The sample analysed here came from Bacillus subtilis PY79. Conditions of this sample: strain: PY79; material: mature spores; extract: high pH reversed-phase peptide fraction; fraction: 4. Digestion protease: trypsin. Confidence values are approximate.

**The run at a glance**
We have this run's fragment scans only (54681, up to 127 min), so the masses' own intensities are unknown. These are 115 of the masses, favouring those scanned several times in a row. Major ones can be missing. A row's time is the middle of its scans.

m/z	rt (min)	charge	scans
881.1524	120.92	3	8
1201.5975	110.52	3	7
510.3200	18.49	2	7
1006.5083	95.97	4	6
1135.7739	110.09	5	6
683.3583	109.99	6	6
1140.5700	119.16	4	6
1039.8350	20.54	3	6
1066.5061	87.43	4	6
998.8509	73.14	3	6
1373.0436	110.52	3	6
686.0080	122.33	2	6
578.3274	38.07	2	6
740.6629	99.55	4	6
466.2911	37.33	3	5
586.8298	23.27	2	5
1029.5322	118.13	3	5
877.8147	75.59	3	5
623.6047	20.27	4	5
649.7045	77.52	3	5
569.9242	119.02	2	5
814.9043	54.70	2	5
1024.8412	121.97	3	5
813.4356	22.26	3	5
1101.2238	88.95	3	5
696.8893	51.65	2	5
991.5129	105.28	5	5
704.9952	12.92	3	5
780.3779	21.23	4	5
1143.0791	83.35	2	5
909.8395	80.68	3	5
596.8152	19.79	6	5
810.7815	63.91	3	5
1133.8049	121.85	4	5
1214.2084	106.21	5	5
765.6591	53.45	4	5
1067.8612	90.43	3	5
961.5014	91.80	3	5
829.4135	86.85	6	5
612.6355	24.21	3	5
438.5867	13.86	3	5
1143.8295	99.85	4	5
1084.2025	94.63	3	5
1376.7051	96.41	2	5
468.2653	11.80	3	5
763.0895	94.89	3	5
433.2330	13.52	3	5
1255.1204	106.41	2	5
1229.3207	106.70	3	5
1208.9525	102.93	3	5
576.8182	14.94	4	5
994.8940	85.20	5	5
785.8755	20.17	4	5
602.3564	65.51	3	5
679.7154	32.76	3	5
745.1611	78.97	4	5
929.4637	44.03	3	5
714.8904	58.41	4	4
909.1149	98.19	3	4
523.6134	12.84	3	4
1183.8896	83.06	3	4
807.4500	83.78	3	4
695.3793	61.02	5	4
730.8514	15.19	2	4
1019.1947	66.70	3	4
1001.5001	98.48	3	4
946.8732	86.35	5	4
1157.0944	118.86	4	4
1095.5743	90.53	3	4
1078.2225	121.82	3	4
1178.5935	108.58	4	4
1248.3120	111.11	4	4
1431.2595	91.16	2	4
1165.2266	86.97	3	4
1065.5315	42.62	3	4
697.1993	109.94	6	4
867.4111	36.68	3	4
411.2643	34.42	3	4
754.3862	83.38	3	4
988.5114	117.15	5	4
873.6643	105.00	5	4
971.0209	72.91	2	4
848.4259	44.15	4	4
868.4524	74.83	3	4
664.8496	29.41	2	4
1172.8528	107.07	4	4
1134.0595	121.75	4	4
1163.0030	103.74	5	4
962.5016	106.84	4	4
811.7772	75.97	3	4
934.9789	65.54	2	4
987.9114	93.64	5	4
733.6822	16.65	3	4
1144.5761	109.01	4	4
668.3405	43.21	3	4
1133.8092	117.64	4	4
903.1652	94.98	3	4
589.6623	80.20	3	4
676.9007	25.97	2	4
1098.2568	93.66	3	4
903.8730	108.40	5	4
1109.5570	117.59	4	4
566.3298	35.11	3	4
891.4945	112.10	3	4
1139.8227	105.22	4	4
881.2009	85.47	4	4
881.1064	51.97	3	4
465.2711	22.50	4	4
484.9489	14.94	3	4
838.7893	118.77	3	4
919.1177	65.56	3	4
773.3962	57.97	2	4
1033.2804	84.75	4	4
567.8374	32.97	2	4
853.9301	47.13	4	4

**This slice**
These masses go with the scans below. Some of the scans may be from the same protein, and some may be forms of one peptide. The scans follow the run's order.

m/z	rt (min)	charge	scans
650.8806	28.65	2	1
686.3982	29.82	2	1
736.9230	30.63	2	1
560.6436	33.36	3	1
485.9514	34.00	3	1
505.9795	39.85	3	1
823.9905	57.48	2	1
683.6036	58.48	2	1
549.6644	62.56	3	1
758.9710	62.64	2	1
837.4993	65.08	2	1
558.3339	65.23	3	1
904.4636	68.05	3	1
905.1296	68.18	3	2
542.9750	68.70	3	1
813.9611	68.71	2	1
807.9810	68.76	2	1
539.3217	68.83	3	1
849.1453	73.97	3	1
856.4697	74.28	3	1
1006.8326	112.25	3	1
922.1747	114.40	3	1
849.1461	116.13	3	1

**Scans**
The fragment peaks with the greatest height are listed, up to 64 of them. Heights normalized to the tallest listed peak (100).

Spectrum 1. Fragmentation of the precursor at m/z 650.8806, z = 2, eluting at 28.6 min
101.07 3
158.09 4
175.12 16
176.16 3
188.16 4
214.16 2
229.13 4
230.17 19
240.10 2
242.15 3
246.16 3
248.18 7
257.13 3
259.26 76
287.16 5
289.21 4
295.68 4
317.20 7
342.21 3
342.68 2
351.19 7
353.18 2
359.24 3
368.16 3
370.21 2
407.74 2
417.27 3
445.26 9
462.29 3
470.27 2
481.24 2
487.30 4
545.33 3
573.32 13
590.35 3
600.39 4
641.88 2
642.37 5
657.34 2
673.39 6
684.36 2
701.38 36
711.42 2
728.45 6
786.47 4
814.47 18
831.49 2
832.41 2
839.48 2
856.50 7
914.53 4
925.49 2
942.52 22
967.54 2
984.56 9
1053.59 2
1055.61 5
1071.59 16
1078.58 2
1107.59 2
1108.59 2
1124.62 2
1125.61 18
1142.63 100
Ions assigned:
Q immonium	101.07
y1-NH3	158.09
y1	175.12
y2-NH3	229.13
tag ion	230.17
y2	246.16
a1	289.21
b1	317.20
y3-NH3	342.21
y3	359.24
internal QQI	370.21
a2	417.27
b2	445.26
y4-NH3	470.27
y4	487.30
a3	545.33
b3	573.32
y5	600.39
parent-H2O++	641.88
parent-NH3++	642.37
a4	673.39
b4-NH3	684.36
b4	701.38
y6-NH3	711.42
y6	728.45
a5	786.47
b5	814.47
y7-NH3	839.48
y7	856.50
a6	914.53
b6-NH3	925.49
b6	942.52
y8-NH3	967.54
y8	984.56
b7	1055.61
Best candidate: [TMT6plex]-SQQQIQLAR (confident)
Source protein: Putative NADP-dependent oxidoreductase YfmJ (yfmJ, O34812)

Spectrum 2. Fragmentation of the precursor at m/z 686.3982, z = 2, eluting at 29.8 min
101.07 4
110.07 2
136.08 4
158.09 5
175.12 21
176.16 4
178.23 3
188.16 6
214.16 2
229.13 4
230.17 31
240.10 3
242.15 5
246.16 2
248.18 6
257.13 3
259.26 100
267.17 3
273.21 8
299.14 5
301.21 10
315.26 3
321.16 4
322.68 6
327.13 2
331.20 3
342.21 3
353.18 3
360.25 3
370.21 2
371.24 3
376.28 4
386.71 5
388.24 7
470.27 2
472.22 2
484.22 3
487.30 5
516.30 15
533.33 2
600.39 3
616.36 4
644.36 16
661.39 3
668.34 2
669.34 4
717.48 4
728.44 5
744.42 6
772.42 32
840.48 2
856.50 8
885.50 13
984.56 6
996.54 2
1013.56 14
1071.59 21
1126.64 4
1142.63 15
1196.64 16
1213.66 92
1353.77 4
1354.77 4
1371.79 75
Against scan 1, this peptide measures about 71.04 Da heavier. Shared peaks include scan 1's y1, y2, y4, y5, y6, y7 and y8. Moved by the same mass: that scan's b1 to 388.24 (b2 here), b2 to 516.30 (b3 here), b3 to 644.36 (b4 here), b4 to 772.42 (b5 here), b5 to 885.50 (b6 here).
Ions assigned:
Q immonium	101.07
y1-NH3	158.09
y1	175.12
y2-NH3	229.13
tag ion	230.17
y2	246.16
a1	273.21
b1	301.21
y3-NH3	342.21
a2	360.25
internal QQI	370.21
b2	388.24
y4-NH3	470.27
internal SQQQ	472.22
y4	487.30
b3	516.30
y5	600.39
a4	616.36
b4	644.36
y6	728.44
a5	744.42
b5	772.42
y7	856.50
b6	885.50
y8	984.56
b7-NH3	996.54
b7	1013.56
y9	1071.59
b8	1126.64
parent	1371.79
Best candidate: [TMT6plex]-ASQQQIQLAR (confident)
Source protein: Putative NADP-dependent oxidoreductase YfmJ (yfmJ, O34812)

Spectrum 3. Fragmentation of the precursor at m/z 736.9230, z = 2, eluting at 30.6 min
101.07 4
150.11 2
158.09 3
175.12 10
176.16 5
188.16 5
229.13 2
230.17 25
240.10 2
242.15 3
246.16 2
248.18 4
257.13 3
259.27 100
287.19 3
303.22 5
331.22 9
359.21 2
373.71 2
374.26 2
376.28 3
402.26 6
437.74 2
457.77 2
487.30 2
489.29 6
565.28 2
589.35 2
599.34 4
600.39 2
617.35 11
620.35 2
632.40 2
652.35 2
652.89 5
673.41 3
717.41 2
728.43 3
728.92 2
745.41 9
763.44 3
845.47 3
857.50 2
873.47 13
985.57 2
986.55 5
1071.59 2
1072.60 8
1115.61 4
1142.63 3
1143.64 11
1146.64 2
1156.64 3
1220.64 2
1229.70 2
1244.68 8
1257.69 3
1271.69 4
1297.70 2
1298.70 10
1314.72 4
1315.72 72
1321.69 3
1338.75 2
Against scan 2, this peptide measures about 101.05 Da heavier. Recurring here: that scan's y1, y2, y4, y5 and y9. Shifted by that mass: scan 2's b1 to 402.26 (b2 here), b2 to 489.29 (b3 here), b3 to 617.35 (b4 here), b4 to 745.41 (b5 here), b5 to 873.47 (b6 here).
Ions assigned:
Q immonium	101.07
y1-NH3	158.09
y1	175.12
y2-NH3	229.13
tag ion	230.17
y2	246.16
a1	303.22
b1	331.22
a2	374.26
b2	402.26
y4	487.30
b3	489.29
a4	589.35
b4-H2O	599.34
y5	600.39
b4	617.35
a5	717.41
b5	745.41
a6	845.47
b6	873.47
b7	986.55
y9	1071.59
y10	1142.63
Best candidate: [TMT6plex]-TASQQQIQLAR (confident)
Source protein: Putative NADP-dependent oxidoreductase YfmJ (yfmJ, O34812)

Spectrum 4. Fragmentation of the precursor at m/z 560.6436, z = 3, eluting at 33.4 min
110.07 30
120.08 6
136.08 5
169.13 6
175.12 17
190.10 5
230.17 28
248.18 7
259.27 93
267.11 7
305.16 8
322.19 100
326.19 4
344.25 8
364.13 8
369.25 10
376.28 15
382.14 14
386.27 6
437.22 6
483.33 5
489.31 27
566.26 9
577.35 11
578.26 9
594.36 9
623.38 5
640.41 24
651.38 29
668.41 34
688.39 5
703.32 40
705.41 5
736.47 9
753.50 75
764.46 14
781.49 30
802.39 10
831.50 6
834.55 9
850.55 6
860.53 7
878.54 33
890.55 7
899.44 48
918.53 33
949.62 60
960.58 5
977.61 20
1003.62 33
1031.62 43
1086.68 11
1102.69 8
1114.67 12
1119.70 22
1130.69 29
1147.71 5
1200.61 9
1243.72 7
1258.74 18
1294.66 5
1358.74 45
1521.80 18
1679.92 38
Ions assigned:
H immonium	110.07
F immonium	120.08
y1	175.12
tag ion	230.17
internal HE	267.11
y2-NH3	305.16
y2	322.19
b4-NH3++	326.19
internal HED-H2O	364.13
internal HED	382.14
b1	386.27
y3	437.22
b2	483.33
b7++	489.31
y4	566.26
internal PVHED	578.26
b3-NH3	594.36
a4	640.41
b4-NH3	651.38
b4	668.41
y5	703.32
a5	753.50
b5-NH3	764.46
b5	781.49
y6	802.39
a6	850.55
b6-H2O	860.53
b6	878.54
y7	899.44
a7	949.62
b7	977.61
a8	1086.68
b8	1114.67
b9	1243.72
y11	1294.66
b10	1358.74
parent	1679.92
Best candidate: [TMT6plex]-RPQGIPVHEDFR (confident)
Source protein: Putative NADP-dependent oxidoreductase YfmJ (yfmJ, O34812)

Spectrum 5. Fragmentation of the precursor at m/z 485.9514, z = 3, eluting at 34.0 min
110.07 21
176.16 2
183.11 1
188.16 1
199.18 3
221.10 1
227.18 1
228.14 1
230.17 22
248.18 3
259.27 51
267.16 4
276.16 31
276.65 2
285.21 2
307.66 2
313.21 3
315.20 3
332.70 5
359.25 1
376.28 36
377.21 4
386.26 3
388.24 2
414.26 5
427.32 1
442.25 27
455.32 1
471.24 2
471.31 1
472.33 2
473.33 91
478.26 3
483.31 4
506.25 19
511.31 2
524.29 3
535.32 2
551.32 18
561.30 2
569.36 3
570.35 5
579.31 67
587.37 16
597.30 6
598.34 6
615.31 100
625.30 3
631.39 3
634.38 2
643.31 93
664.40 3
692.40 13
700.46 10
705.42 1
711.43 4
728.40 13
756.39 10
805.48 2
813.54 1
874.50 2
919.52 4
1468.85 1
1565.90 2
Ions assigned:
H immonium	110.07
internal LL-CO	199.18
internal LL	227.18
internal LN	228.14
tag ion	230.17
y1-NH3	359.25
y1	376.28
b1	377.21
b2-CH4SO	442.25
y2-H2O	455.32
y2	473.33
a2	478.26
b2	506.25
y3-H2O	569.36
y3-NH3	570.35
b3-CH4SO	579.31
y3	587.37
a3	615.31
b3-H2O	625.30
b3	643.31
b4-CH4SO	692.40
y4	700.46
a4	728.40
b4	756.39
b5-CH4SO	805.48
y5	813.54
b6-CH4SO	919.52
Best candidate: [TMT6plex]-M[Oxidation]EHLLNPK[TMT6plex] (confident)
Source protein: Probable N-acetyl-LL-diaminopimelate aminotransferase (dapX, P16524)

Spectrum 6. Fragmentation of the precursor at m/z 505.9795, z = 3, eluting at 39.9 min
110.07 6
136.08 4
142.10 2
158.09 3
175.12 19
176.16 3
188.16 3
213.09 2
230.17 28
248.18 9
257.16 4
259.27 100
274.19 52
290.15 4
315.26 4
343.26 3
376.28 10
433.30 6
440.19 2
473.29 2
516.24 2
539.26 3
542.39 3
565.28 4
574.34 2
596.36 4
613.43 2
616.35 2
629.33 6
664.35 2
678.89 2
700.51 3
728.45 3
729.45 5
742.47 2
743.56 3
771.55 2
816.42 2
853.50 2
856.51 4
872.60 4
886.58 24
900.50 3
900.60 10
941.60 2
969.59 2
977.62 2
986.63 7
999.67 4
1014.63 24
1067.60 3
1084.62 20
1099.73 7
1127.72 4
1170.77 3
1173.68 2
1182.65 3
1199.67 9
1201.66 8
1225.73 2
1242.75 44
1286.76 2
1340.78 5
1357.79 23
Ions assigned:
y1-NH3	158.09
y1	175.12
tag ion	230.17
y2-NH3	257.16
y2	274.19
a1	315.26
b1	343.26
y5	616.35
b2	700.51
a3	743.56
b3	771.55
y7	816.42
a4	872.60
b4	900.60
b5	1014.63
a6	1099.73
b6	1127.72
y8	1173.68
b7-NH3	1225.73
b7	1242.75
Best candidate: [TMT6plex]-LK[TMT6plex]AENIDVR (confident)
Source protein: SCO1 protein homolog (ypmQ, P54178)

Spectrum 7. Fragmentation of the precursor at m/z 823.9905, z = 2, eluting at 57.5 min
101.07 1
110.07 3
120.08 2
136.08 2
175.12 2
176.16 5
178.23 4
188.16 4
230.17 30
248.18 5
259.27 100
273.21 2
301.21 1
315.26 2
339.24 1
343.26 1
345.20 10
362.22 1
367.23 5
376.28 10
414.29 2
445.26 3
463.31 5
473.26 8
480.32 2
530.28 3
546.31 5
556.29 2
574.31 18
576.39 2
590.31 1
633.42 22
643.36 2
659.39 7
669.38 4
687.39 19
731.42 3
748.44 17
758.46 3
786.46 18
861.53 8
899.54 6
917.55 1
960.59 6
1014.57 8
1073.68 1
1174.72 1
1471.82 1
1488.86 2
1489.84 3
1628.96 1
Ions assigned:
Q immonium	101.07
tag ion	230.17
b1	345.20
y1	376.28
a2	445.26
y2	463.31
b2	473.26
a3	546.31
b3-H2O	556.29
b3	574.31
y3	576.39
y4	633.42
a4	659.39
b4-H2O	669.38
b4	687.39
y5-NH3	731.42
y5	748.44
a5	758.46
b5	786.46
y6	861.53
b6	899.54
y7	960.59
b7	1014.57
y8	1073.68
y9	1174.72
Best candidate: [TMT6plex]-DQTIVIN[Deamidated]GLSK[TMT6plex] (confident)
Source protein: Probable N-acetyl-LL-diaminopimelate aminotransferase (dapX, P16524)

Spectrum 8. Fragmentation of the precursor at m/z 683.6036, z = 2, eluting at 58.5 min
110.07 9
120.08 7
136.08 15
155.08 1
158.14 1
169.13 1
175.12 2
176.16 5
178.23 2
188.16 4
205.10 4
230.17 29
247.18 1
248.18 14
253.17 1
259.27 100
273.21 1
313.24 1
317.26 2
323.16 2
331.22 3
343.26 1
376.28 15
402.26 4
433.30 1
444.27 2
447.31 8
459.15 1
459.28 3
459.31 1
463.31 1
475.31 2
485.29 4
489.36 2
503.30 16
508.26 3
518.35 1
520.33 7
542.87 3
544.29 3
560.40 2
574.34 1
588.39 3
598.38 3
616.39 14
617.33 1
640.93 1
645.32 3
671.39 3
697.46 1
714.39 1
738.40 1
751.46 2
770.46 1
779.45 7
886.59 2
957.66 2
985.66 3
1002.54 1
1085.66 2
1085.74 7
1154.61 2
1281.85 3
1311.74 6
Ions assigned: none
Best candidate: no peptide assigned

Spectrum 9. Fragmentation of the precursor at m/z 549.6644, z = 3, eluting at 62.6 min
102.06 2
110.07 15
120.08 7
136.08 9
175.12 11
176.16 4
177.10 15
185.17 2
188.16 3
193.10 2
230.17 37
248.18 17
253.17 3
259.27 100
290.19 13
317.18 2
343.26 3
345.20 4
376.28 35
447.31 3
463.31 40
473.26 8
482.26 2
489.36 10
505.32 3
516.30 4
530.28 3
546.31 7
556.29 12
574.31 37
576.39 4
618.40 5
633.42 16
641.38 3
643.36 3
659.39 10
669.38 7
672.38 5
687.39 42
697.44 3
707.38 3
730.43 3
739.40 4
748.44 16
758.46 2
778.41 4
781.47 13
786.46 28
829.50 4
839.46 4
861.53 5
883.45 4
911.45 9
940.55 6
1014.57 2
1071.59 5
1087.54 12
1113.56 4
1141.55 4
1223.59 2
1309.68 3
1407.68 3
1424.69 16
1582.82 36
Same neutral mass as scan 7, in a different charge state, but 5 min later. Recurring here: that scan's b5, b7, y1, y2, y3, y4, y5 and y6.
Ions assigned:
tag ion	230.17
b1	345.20
y1	376.28
y2	463.31
b2	473.26
a3	546.31
b3-H2O	556.29
b3	574.31
y3	576.39
y4	633.42
a4	659.39
b4-H2O	669.38
b4	687.39
y5-H2O	730.43
y5	748.44
a5	758.46
b5	786.46
y6	861.53
b7	1014.57
b8	1071.59
Best candidate: [TMT6plex]-DQTIVIN[Deamidated]GLSK[TMT6plex] (confident)
Source protein: Probable N-acetyl-LL-diaminopimelate aminotransferase (dapX, P16524)

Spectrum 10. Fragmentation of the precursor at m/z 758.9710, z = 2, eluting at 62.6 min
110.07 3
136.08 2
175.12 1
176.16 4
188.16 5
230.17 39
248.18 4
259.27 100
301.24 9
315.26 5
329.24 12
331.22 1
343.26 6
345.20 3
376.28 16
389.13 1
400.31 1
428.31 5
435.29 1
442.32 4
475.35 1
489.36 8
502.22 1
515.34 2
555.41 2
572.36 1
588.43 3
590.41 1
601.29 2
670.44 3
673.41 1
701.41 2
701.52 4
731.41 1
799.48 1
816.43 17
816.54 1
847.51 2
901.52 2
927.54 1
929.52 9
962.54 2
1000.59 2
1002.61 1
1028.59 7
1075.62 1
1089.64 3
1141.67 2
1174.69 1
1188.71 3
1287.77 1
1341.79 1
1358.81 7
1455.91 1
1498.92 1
Ions assigned:
tag ion	230.17
a1	301.24
b1	329.24
y1	376.28
internal SGED	389.13
a2	400.31
b2	428.31
y2	489.36
b3	515.34
b4	572.36
y3	588.43
a5	673.41
b5	701.41
y4	701.52
b6	816.43
y5	816.54
a7	901.52
b7	929.52
a8	1000.59
y7	1002.61
b8	1028.59
y8	1089.64
b9	1141.67
y9	1188.71
Best candidate: [TMT6plex]-VVSGEDLVIK[TMT6plex] (confident)
Source protein: RNA-binding protein YlxQ (rulQ, P32729)

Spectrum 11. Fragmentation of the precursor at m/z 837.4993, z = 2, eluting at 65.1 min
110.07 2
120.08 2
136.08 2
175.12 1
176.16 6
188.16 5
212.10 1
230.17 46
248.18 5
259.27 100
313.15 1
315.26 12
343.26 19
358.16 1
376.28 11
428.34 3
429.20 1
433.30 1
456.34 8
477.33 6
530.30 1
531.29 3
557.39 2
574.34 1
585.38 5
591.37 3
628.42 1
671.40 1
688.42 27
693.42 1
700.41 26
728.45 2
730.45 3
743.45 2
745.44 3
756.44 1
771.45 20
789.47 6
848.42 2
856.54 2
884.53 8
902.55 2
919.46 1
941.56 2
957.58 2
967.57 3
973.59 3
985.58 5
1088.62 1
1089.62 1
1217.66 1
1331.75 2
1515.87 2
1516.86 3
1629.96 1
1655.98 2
Ions assigned:
internal PN	212.10
tag ion	230.17
internal TPN	313.15
a1	315.26
b1	343.26
internal IED	358.16
y1	376.28
a2	428.34
internal IEDA	429.20
b2	456.34
y2	477.33
a3	557.39
y3-NH3	574.34
b3	585.38
y3	591.37
y4-NH3	671.40
y4	688.42
b4	700.41
a5	743.45
b5	771.45
y5	789.47
a6	856.54
b6	884.53
y6	902.55
a7	957.58
b7-H2O	967.57
y7	973.59
b7	985.58
y8	1088.62
y8 13C	1089.62
y9	1217.66
Best candidate: [TMT6plex]-LIEDALTPNTK[TMT6plex] via the M+1 peak (confident)
Source protein: Probable N-acetyl-LL-diaminopimelate aminotransferase (dapX, P16524)

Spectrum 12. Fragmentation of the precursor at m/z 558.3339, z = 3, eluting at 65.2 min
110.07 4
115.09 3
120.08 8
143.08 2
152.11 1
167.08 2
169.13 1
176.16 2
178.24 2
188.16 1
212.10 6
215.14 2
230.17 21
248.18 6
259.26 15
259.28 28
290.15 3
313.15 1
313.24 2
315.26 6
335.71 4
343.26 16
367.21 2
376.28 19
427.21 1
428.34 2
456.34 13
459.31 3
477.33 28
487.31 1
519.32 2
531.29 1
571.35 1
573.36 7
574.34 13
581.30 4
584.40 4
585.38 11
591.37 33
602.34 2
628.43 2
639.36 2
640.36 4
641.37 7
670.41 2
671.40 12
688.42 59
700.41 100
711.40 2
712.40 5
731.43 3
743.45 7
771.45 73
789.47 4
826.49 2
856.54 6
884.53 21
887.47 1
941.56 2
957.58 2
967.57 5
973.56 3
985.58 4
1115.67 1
Ions assigned:
internal PN	212.10
internal LT	215.14
tag ion	230.17
internal TPN	313.15
a1	315.26
y4-H2O++	335.71
b1	343.26
y1	376.28
a2	428.34
b2	456.34
y2-H2O	459.31
y2	477.33
y3-H2O	573.36
y3-NH3	574.34
b3	585.38
y3	591.37
y4-H2O	670.41
y4-NH3	671.40
y4	688.42
b4	700.41
a5	743.45
b5	771.45
y5	789.47
a6	856.54
b6	884.53
a7	957.58
b7-H2O	967.57
b7	985.58
Best candidate: [TMT6plex]-LIEDALTPNTK[TMT6plex] (confident)
Source protein: Probable N-acetyl-LL-diaminopimelate aminotransferase (dapX, P16524)

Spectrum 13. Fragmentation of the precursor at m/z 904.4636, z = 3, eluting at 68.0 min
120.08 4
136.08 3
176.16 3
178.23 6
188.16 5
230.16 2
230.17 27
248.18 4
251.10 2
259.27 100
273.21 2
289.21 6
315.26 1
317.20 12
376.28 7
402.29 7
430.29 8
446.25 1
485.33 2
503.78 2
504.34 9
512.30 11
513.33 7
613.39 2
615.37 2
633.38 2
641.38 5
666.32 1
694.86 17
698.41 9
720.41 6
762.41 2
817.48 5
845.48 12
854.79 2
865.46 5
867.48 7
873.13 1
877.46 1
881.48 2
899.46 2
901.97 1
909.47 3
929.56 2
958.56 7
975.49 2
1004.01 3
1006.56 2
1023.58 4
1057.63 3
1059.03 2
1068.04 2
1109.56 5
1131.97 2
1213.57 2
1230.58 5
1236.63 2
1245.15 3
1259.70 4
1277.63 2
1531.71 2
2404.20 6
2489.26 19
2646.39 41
Ions assigned:
F immonium	120.08
Y immonium	136.08
tag ion	230.17
a1	289.21
b1	317.20
y1	376.28
a2	402.29
b2	430.29
internal QGFI	446.25
y7-NH3++	503.78
y3	504.34
y7++	512.30
b3-CH4SO	513.33
y4-H2O	615.37
y4	633.38
b4-CH4SO	641.38
y10++	694.86
b5-CH4SO	698.41
y5	720.41
b5	762.41
b6-CH4SO	845.48
y6	867.48
a6	881.48
y14++	901.97
b6	909.47
b7-CH4SO	958.56
y16++	1004.01
y7-NH3	1006.56
y7	1023.58
b8-CH4SO	1057.63
y17-H2O++	1059.03
y17++	1068.04
b10-CH4SO	1259.70
Best candidate: [TMT6plex]-SLM[Oxidation]QGFIVSDYSDRFSEGAK[TMT6plex] (confident)
Source protein: Putative NADP-dependent oxidoreductase YfmJ (yfmJ, O34812)

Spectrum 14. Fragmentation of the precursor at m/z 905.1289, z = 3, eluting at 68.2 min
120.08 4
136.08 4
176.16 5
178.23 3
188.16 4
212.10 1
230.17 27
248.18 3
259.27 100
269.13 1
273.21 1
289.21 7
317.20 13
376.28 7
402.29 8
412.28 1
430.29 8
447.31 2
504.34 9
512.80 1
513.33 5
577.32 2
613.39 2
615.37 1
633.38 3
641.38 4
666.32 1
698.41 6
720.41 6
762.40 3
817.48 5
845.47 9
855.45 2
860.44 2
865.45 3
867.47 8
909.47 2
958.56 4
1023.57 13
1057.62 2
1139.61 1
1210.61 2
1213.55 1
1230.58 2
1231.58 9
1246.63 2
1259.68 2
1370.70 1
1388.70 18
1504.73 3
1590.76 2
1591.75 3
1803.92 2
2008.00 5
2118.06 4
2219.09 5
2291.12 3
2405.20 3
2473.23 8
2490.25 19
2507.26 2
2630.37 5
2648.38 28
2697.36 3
Ions assigned:
F immonium	120.08
Y immonium	136.08
tag ion	230.17
a1	289.21
b1	317.20
y1	376.28
a2	402.29
b2-H2O	412.28
b2	430.29
y2	447.31
y3	504.34
b3-CH4SO	513.33
b3	577.32
y4-H2O	615.37
y4	633.38
b4-CH4SO	641.38
b5-CH4SO	698.41
y5	720.41
b5	762.40
b6-CH4SO	845.47
b6	909.47
b7-CH4SO	958.56
y7	1023.57
b8-CH4SO	1057.62
b10-CH4SO	1259.68
y10-H2O	1370.70
y10	1388.70
y12	1590.76
y12 13C	1591.75
y17-NH3	2118.06
Best candidate: [TMT6plex]-SLM[Oxidation]QGFIVSDYSDRFSEGAK[TMT6plex] via the M+2 peak (confident)
Source protein: Putative NADP-dependent oxidoreductase YfmJ (yfmJ, O34812)

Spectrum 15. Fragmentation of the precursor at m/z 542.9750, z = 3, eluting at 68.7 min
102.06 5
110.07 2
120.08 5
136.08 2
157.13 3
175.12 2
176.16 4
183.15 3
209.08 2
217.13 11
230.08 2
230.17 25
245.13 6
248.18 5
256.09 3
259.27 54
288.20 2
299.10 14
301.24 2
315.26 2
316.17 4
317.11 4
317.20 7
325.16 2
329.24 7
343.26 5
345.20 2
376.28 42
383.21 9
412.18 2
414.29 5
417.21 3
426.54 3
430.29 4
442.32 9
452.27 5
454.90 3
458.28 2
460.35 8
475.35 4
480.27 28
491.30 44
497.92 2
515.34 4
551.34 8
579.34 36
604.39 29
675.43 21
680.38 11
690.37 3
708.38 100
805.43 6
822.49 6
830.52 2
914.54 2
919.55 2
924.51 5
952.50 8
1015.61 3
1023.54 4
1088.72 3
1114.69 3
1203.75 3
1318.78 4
Ions assigned:
E immonium	102.06
F immonium	120.08
Y immonium	136.08
internal PF-CO	217.13
tag ion	230.17
internal PF	245.13
internal PFA	316.17
b1	317.20
y1	376.28
a2	452.27
b2	480.27
y2	491.30
a3	551.34
b3	579.34
y3	604.39
y4	675.43
a4	680.38
b4-H2O	690.37
b4	708.38
b5	805.43
y5	822.49
y6	919.55
a6	924.51
b6	952.50
b7	1023.54
Best candidate: [TMT6plex]-SYVEPFALDK[TMT6plex] (confident)
Source protein: Putative NADP-dependent oxidoreductase YfmJ (yfmJ, O34812)

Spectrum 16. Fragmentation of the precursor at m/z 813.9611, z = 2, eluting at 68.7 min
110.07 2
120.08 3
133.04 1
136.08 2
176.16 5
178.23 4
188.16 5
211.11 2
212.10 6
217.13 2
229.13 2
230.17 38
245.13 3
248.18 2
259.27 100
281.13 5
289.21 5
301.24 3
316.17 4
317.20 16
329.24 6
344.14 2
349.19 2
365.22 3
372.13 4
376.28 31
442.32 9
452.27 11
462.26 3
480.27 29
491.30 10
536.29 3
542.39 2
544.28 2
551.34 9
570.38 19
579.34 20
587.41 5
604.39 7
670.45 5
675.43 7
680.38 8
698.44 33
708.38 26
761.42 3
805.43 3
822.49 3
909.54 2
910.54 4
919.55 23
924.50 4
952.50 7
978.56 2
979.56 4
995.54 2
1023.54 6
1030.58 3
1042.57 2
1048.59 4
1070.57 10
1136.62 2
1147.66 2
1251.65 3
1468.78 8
Same neutral mass as scan 15, at another charge and at about the same time. The peaks in common include that scan's b6, b7, y1, y2, y3, y4, y5 and y6.
Ions assigned:
F immonium	120.08
Y immonium	136.08
internal PF-CO	217.13
tag ion	230.17
internal PF	245.13
a1	289.21
internal PFA	316.17
b1	317.20
y1	376.28
a2	452.27
b2-H2O	462.26
b2	480.27
y2	491.30
internal PFALD	544.28
a3	551.34
b3	579.34
y3	604.39
y4	675.43
a4	680.38
b4	708.38
b5	805.43
y5	822.49
y6	919.55
a6	924.50
b6	952.50
a7	995.54
b7	1023.54
y7-H2O	1030.58
y7	1048.59
b8	1136.62
y8	1147.66
b9	1251.65
Best candidate: [TMT6plex]-SYVEPFALDK[TMT6plex] (confident)
Source protein: Putative NADP-dependent oxidoreductase YfmJ (yfmJ, O34812)

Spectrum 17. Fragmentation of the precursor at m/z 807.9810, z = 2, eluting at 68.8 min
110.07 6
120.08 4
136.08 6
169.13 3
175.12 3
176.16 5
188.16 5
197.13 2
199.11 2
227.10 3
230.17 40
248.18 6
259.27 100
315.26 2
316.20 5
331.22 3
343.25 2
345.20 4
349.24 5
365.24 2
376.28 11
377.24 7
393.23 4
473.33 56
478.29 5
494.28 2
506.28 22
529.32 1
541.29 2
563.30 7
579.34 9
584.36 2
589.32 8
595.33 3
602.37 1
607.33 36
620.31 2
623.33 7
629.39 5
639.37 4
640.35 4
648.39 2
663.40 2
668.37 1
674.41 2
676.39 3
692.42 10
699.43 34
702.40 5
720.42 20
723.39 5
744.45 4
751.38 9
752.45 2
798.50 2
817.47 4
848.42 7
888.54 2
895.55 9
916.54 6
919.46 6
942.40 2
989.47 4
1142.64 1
Ions assigned:
F immonium	120.08
internal PV-CO	169.13
internal PV	197.13
internal PE-CO	199.11
internal PE	227.10
tag ion	230.17
a1	349.24
y1	376.28
b1	377.24
y2	473.33
a2	478.29
b2	506.28
a3	579.34
y3-H2O	584.36
b3-H2O	589.32
y3	602.37
b3	607.33
a4	692.42
y4	699.43
b4-H2O	702.40
b4	720.42
y5	798.50
b5	817.47
a6	888.54
y6	895.55
b6	916.54
b8	1142.64
Best candidate: [TMT6plex]-FETIPVPEPK[TMT6plex] (confident)
Source protein: Putative NADP-dependent oxidoreductase YfmJ (yfmJ, O34812)

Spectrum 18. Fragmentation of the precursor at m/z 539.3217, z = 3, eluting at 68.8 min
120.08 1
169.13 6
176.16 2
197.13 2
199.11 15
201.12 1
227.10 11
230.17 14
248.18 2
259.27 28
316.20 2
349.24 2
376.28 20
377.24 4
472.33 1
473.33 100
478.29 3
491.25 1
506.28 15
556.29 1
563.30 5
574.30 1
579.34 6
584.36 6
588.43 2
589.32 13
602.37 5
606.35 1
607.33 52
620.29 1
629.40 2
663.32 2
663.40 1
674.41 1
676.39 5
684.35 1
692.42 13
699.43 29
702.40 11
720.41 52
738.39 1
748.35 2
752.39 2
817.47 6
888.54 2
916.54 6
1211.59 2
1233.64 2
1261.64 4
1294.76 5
Ions assigned:
F immonium	120.08
internal PV-CO	169.13
internal PV	197.13
internal PE-CO	199.11
internal PE	227.10
tag ion	230.17
a1	349.24
y1	376.28
b1	377.24
y2	473.33
a2	478.29
b2	506.28
a3	579.34
y3-H2O	584.36
b3-H2O	589.32
y3	602.37
b3	607.33
a4	692.42
y4	699.43
b4-H2O	702.40
b4	720.41
b5	817.47
a6	888.54
b6	916.54
Best candidate: [TMT6plex]-FETIPVPEPK[TMT6plex] via the M+1 peak (confident)
Source protein: Putative NADP-dependent oxidoreductase YfmJ (yfmJ, O34812)

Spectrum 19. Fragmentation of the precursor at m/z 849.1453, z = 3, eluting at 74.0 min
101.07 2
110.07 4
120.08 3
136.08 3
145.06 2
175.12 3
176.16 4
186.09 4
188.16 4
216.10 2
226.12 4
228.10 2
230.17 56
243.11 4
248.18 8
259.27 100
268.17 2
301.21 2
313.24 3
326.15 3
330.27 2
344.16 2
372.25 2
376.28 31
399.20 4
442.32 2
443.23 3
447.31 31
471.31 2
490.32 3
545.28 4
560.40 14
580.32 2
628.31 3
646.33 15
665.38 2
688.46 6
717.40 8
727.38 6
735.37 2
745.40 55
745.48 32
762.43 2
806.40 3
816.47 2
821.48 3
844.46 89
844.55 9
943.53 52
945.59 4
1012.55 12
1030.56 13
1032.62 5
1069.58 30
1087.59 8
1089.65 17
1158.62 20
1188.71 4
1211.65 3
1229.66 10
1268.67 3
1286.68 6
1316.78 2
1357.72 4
Ions assigned:
Q immonium	101.07
internal SG	145.06
internal GQ	186.09
internal SGA	216.10
tag ion	230.17
y1	376.28
y2	447.31
b3	545.28
y3	560.40
b4-H2O	628.31
b4	646.33
y4	688.46
a5	717.40
b5-H2O	727.38
b5	745.40
y5	745.48
a6	816.47
b6	844.46
y6	844.55
b7	943.53
y7	945.59
b8-H2O	1012.55
b8	1030.56
y8	1032.62
b9-H2O	1069.58
b9	1087.59
y9	1089.65
b10	1158.62
y10	1188.71
b11-H2O	1211.65
b11	1229.66
b12-H2O	1268.67
b12	1286.68
y12	1316.78
b13	1357.72
Best candidate: [TMT6plex]-EGETVVVSGAAGAVGSTVGQIAK[TMT6plex] (confident)
Source protein: Putative NADP-dependent oxidoreductase YfmJ (yfmJ, O34812)

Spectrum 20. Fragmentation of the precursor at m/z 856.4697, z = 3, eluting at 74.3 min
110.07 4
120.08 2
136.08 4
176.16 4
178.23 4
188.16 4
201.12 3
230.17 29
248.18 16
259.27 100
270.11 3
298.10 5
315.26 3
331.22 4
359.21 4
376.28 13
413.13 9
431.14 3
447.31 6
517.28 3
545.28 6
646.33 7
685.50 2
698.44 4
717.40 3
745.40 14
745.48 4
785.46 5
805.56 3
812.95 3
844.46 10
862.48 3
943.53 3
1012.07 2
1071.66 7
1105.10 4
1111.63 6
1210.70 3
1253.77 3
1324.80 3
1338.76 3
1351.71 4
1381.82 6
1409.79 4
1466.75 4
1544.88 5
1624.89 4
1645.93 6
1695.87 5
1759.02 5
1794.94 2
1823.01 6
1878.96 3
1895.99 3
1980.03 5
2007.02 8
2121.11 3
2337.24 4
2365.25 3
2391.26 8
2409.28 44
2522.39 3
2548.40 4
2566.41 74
Ions assigned: none
Best candidate: none found

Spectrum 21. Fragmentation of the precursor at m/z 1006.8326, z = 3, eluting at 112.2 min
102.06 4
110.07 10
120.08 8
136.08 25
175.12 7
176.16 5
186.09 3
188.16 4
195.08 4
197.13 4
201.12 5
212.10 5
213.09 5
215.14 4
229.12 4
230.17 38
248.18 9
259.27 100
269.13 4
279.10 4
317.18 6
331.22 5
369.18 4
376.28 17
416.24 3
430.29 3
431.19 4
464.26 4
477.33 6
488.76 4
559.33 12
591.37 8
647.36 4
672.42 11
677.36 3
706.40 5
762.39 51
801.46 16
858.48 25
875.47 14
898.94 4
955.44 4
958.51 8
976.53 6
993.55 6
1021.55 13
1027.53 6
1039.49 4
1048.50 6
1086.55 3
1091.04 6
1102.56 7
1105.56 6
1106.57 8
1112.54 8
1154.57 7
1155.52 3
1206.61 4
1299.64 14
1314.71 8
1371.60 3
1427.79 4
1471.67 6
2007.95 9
Ions assigned:
E immonium	102.06
F immonium	120.08
Y immonium	136.08
y1	175.12
tag ion	230.17
b2	416.24
y4	464.26
b4	677.36
b6	955.44
y11	1106.57
b8	1155.52
b10	1371.60
Best candidate: [TMT6plex]-ADFNYDAESEIIITTGASQAIDAAFR (leaning)
Source protein: Probable N-acetyl-LL-diaminopimelate aminotransferase (dapX, P16524), if the peptide is right

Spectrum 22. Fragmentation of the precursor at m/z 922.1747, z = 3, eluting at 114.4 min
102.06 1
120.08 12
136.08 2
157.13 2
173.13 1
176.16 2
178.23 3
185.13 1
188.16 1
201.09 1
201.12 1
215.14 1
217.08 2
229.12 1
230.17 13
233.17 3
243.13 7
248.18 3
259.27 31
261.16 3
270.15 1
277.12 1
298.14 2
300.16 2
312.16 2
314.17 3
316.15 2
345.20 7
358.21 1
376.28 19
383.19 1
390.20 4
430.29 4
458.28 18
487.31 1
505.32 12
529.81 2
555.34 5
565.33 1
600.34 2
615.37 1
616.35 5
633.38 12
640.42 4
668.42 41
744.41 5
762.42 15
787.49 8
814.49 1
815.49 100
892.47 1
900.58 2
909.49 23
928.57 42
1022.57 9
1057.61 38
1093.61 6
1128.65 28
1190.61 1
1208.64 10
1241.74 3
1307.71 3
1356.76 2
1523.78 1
Ions assigned:
E immonium	102.06
F immonium	120.08
internal AI-CO	157.13
internal TV-CO	173.13
internal AI	185.13
internal EA	201.09
internal TV	201.12
internal IE-CO	215.14
internal DT	217.08
internal ID	229.12
tag ion	230.17
internal LF-CO	233.17
internal IE	243.13
internal LF	261.16
internal FE	277.12
internal DTV-H2O	298.14
internal AID	300.16
internal IEA	314.17
internal DTV	316.15
b1	345.20
internal PLF	358.21
y1	376.28
internal FIE	390.20
a2	430.29
b2	458.28
y2-H2O	487.31
y2	505.32
b3	555.34
internal PLFIE	600.34
y3-H2O	615.37
y3-NH3	616.35
y3	633.38
a4	640.42
b4	668.42
y4-H2O	744.41
y4	762.42
a5	787.49
b5	815.49
y5-NH3	892.47
a6	900.58
y5	909.49
b6	928.57
y6	1022.57
b7	1057.61
y7	1093.61
b8	1128.65
y8	1208.64
b9	1241.74
y9	1307.71
b10	1356.76
y11	1523.78
Best candidate: [TMT6plex]-DIPLFIEAIDTVDALFEQEK[TMT6plex] (confident)
Source protein: Spore coat polysaccharide biosynthesis protein SpsB (spsB, P39622)

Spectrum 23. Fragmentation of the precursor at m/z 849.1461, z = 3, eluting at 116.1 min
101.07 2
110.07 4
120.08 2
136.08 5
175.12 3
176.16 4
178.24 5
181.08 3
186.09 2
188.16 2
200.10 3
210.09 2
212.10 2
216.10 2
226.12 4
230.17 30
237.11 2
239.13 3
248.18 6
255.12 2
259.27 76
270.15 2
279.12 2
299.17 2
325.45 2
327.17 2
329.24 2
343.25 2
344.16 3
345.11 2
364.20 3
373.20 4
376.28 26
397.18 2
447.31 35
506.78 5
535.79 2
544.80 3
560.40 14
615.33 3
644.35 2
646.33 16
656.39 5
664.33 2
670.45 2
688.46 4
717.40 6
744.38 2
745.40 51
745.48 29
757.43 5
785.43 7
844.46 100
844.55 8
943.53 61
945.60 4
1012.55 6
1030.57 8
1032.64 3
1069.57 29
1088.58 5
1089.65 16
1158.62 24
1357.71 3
The same precursor as scan 19, but 42 min later. Recurring here: that scan's y2, y3, y4, y5, y6, y7, y8 and y9.
Ions assigned:
Q immonium	101.07
internal GQ	186.09
internal GAA	200.10
internal SGA	216.10
tag ion	230.17
internal GQI	299.17
y1	376.28
y2	447.31
y3	560.40
b4	646.33
y4-H2O	670.45
y4	688.46
a5	717.40
b5	745.40
y5	745.48
b6	844.46
y6	844.55
b7	943.53
y7	945.60
b8-H2O	1012.55
b8	1030.57
y8	1032.64
b9-H2O	1069.57
y9	1089.65
b10	1158.62
b13	1357.71
Best candidate: [TMT6plex]-EGETVVVSGAAGAVGSTVGQIAK[TMT6plex] (confident)
Source protein: Putative NADP-dependent oxidoreductase YfmJ (yfmJ, O34812)

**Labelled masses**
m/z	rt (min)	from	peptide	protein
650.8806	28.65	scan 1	[TMT6plex]-SQQQIQLAR	yfmJ
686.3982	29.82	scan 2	[TMT6plex]-ASQQQIQLAR	yfmJ
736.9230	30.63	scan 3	[TMT6plex]-TASQQQIQLAR	yfmJ
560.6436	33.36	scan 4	[TMT6plex]-RPQGIPVHEDFR	yfmJ
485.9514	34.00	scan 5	[TMT6plex]-M[Oxidation]EHLLNPK[TMT6plex]	dapX
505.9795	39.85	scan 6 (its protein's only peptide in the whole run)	[TMT6plex]-LK[TMT6plex]AENIDVR	ypmQ (rests on one peptide)
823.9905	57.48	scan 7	[TMT6plex]-DQTIVIN[Deamidated]GLSK[TMT6plex]	dapX
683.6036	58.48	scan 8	unassigned	-
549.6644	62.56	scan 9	[TMT6plex]-DQTIVIN[Deamidated]GLSK[TMT6plex]	dapX
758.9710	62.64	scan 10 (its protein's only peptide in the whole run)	[TMT6plex]-VVSGEDLVIK[TMT6plex]	rulQ (rests on one peptide)
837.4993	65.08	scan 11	[TMT6plex]-LIEDALTPNTK[TMT6plex] via the M+1 peak	dapX
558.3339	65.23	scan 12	[TMT6plex]-LIEDALTPNTK[TMT6plex]	dapX
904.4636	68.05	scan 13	[TMT6plex]-SLM[Oxidation]QGFIVSDYSDRFSEGAK[TMT6plex]	yfmJ
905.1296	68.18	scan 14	[TMT6plex]-SLM[Oxidation]QGFIVSDYSDRFSEGAK[TMT6plex] via the M+2 peak	yfmJ
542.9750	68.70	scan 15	[TMT6plex]-SYVEPFALDK[TMT6plex]	yfmJ
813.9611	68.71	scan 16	[TMT6plex]-SYVEPFALDK[TMT6plex]	yfmJ
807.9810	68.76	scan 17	[TMT6plex]-FETIPVPEPK[TMT6plex]	yfmJ
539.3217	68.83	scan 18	[TMT6plex]-FETIPVPEPK[TMT6plex] via the M+1 peak	yfmJ
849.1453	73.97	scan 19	[TMT6plex]-EGETVVVSGAAGAVGSTVGQIAK[TMT6plex]	yfmJ
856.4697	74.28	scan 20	unassigned	-
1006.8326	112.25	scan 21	[TMT6plex]-ADFNYDAESEIIITTGASQAIDAAFR (uncertain)	dapX, if the peptide is right
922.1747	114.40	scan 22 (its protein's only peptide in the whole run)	[TMT6plex]-DIPLFIEAIDTVDALFEQEK[TMT6plex]	spsB (rests on one peptide)
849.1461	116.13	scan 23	[TMT6plex]-EGETVVVSGAAGAVGSTVGQIAK[TMT6plex]	yfmJ

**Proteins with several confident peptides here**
- Scans 1, 2, 3, 4, 13, 14, 15, 16, 17, 18, 19 and 23: 8 peptides of Putative NADP-dependent oxidoreductase YfmJ (yfmJ, O34812). These scans cover residues 2-34, 60-69, 145-167 and 272-291 of its 339 residues.
- Scans 5, 7, 9, 11 and 12: 3 peptides of Probable N-acetyl-LL-diaminopimelate aminotransferase (dapX, P16524). These scans cover residues 1-8, 153-163 and 221-231 of its 393 residues. Scan 21 may belong here too.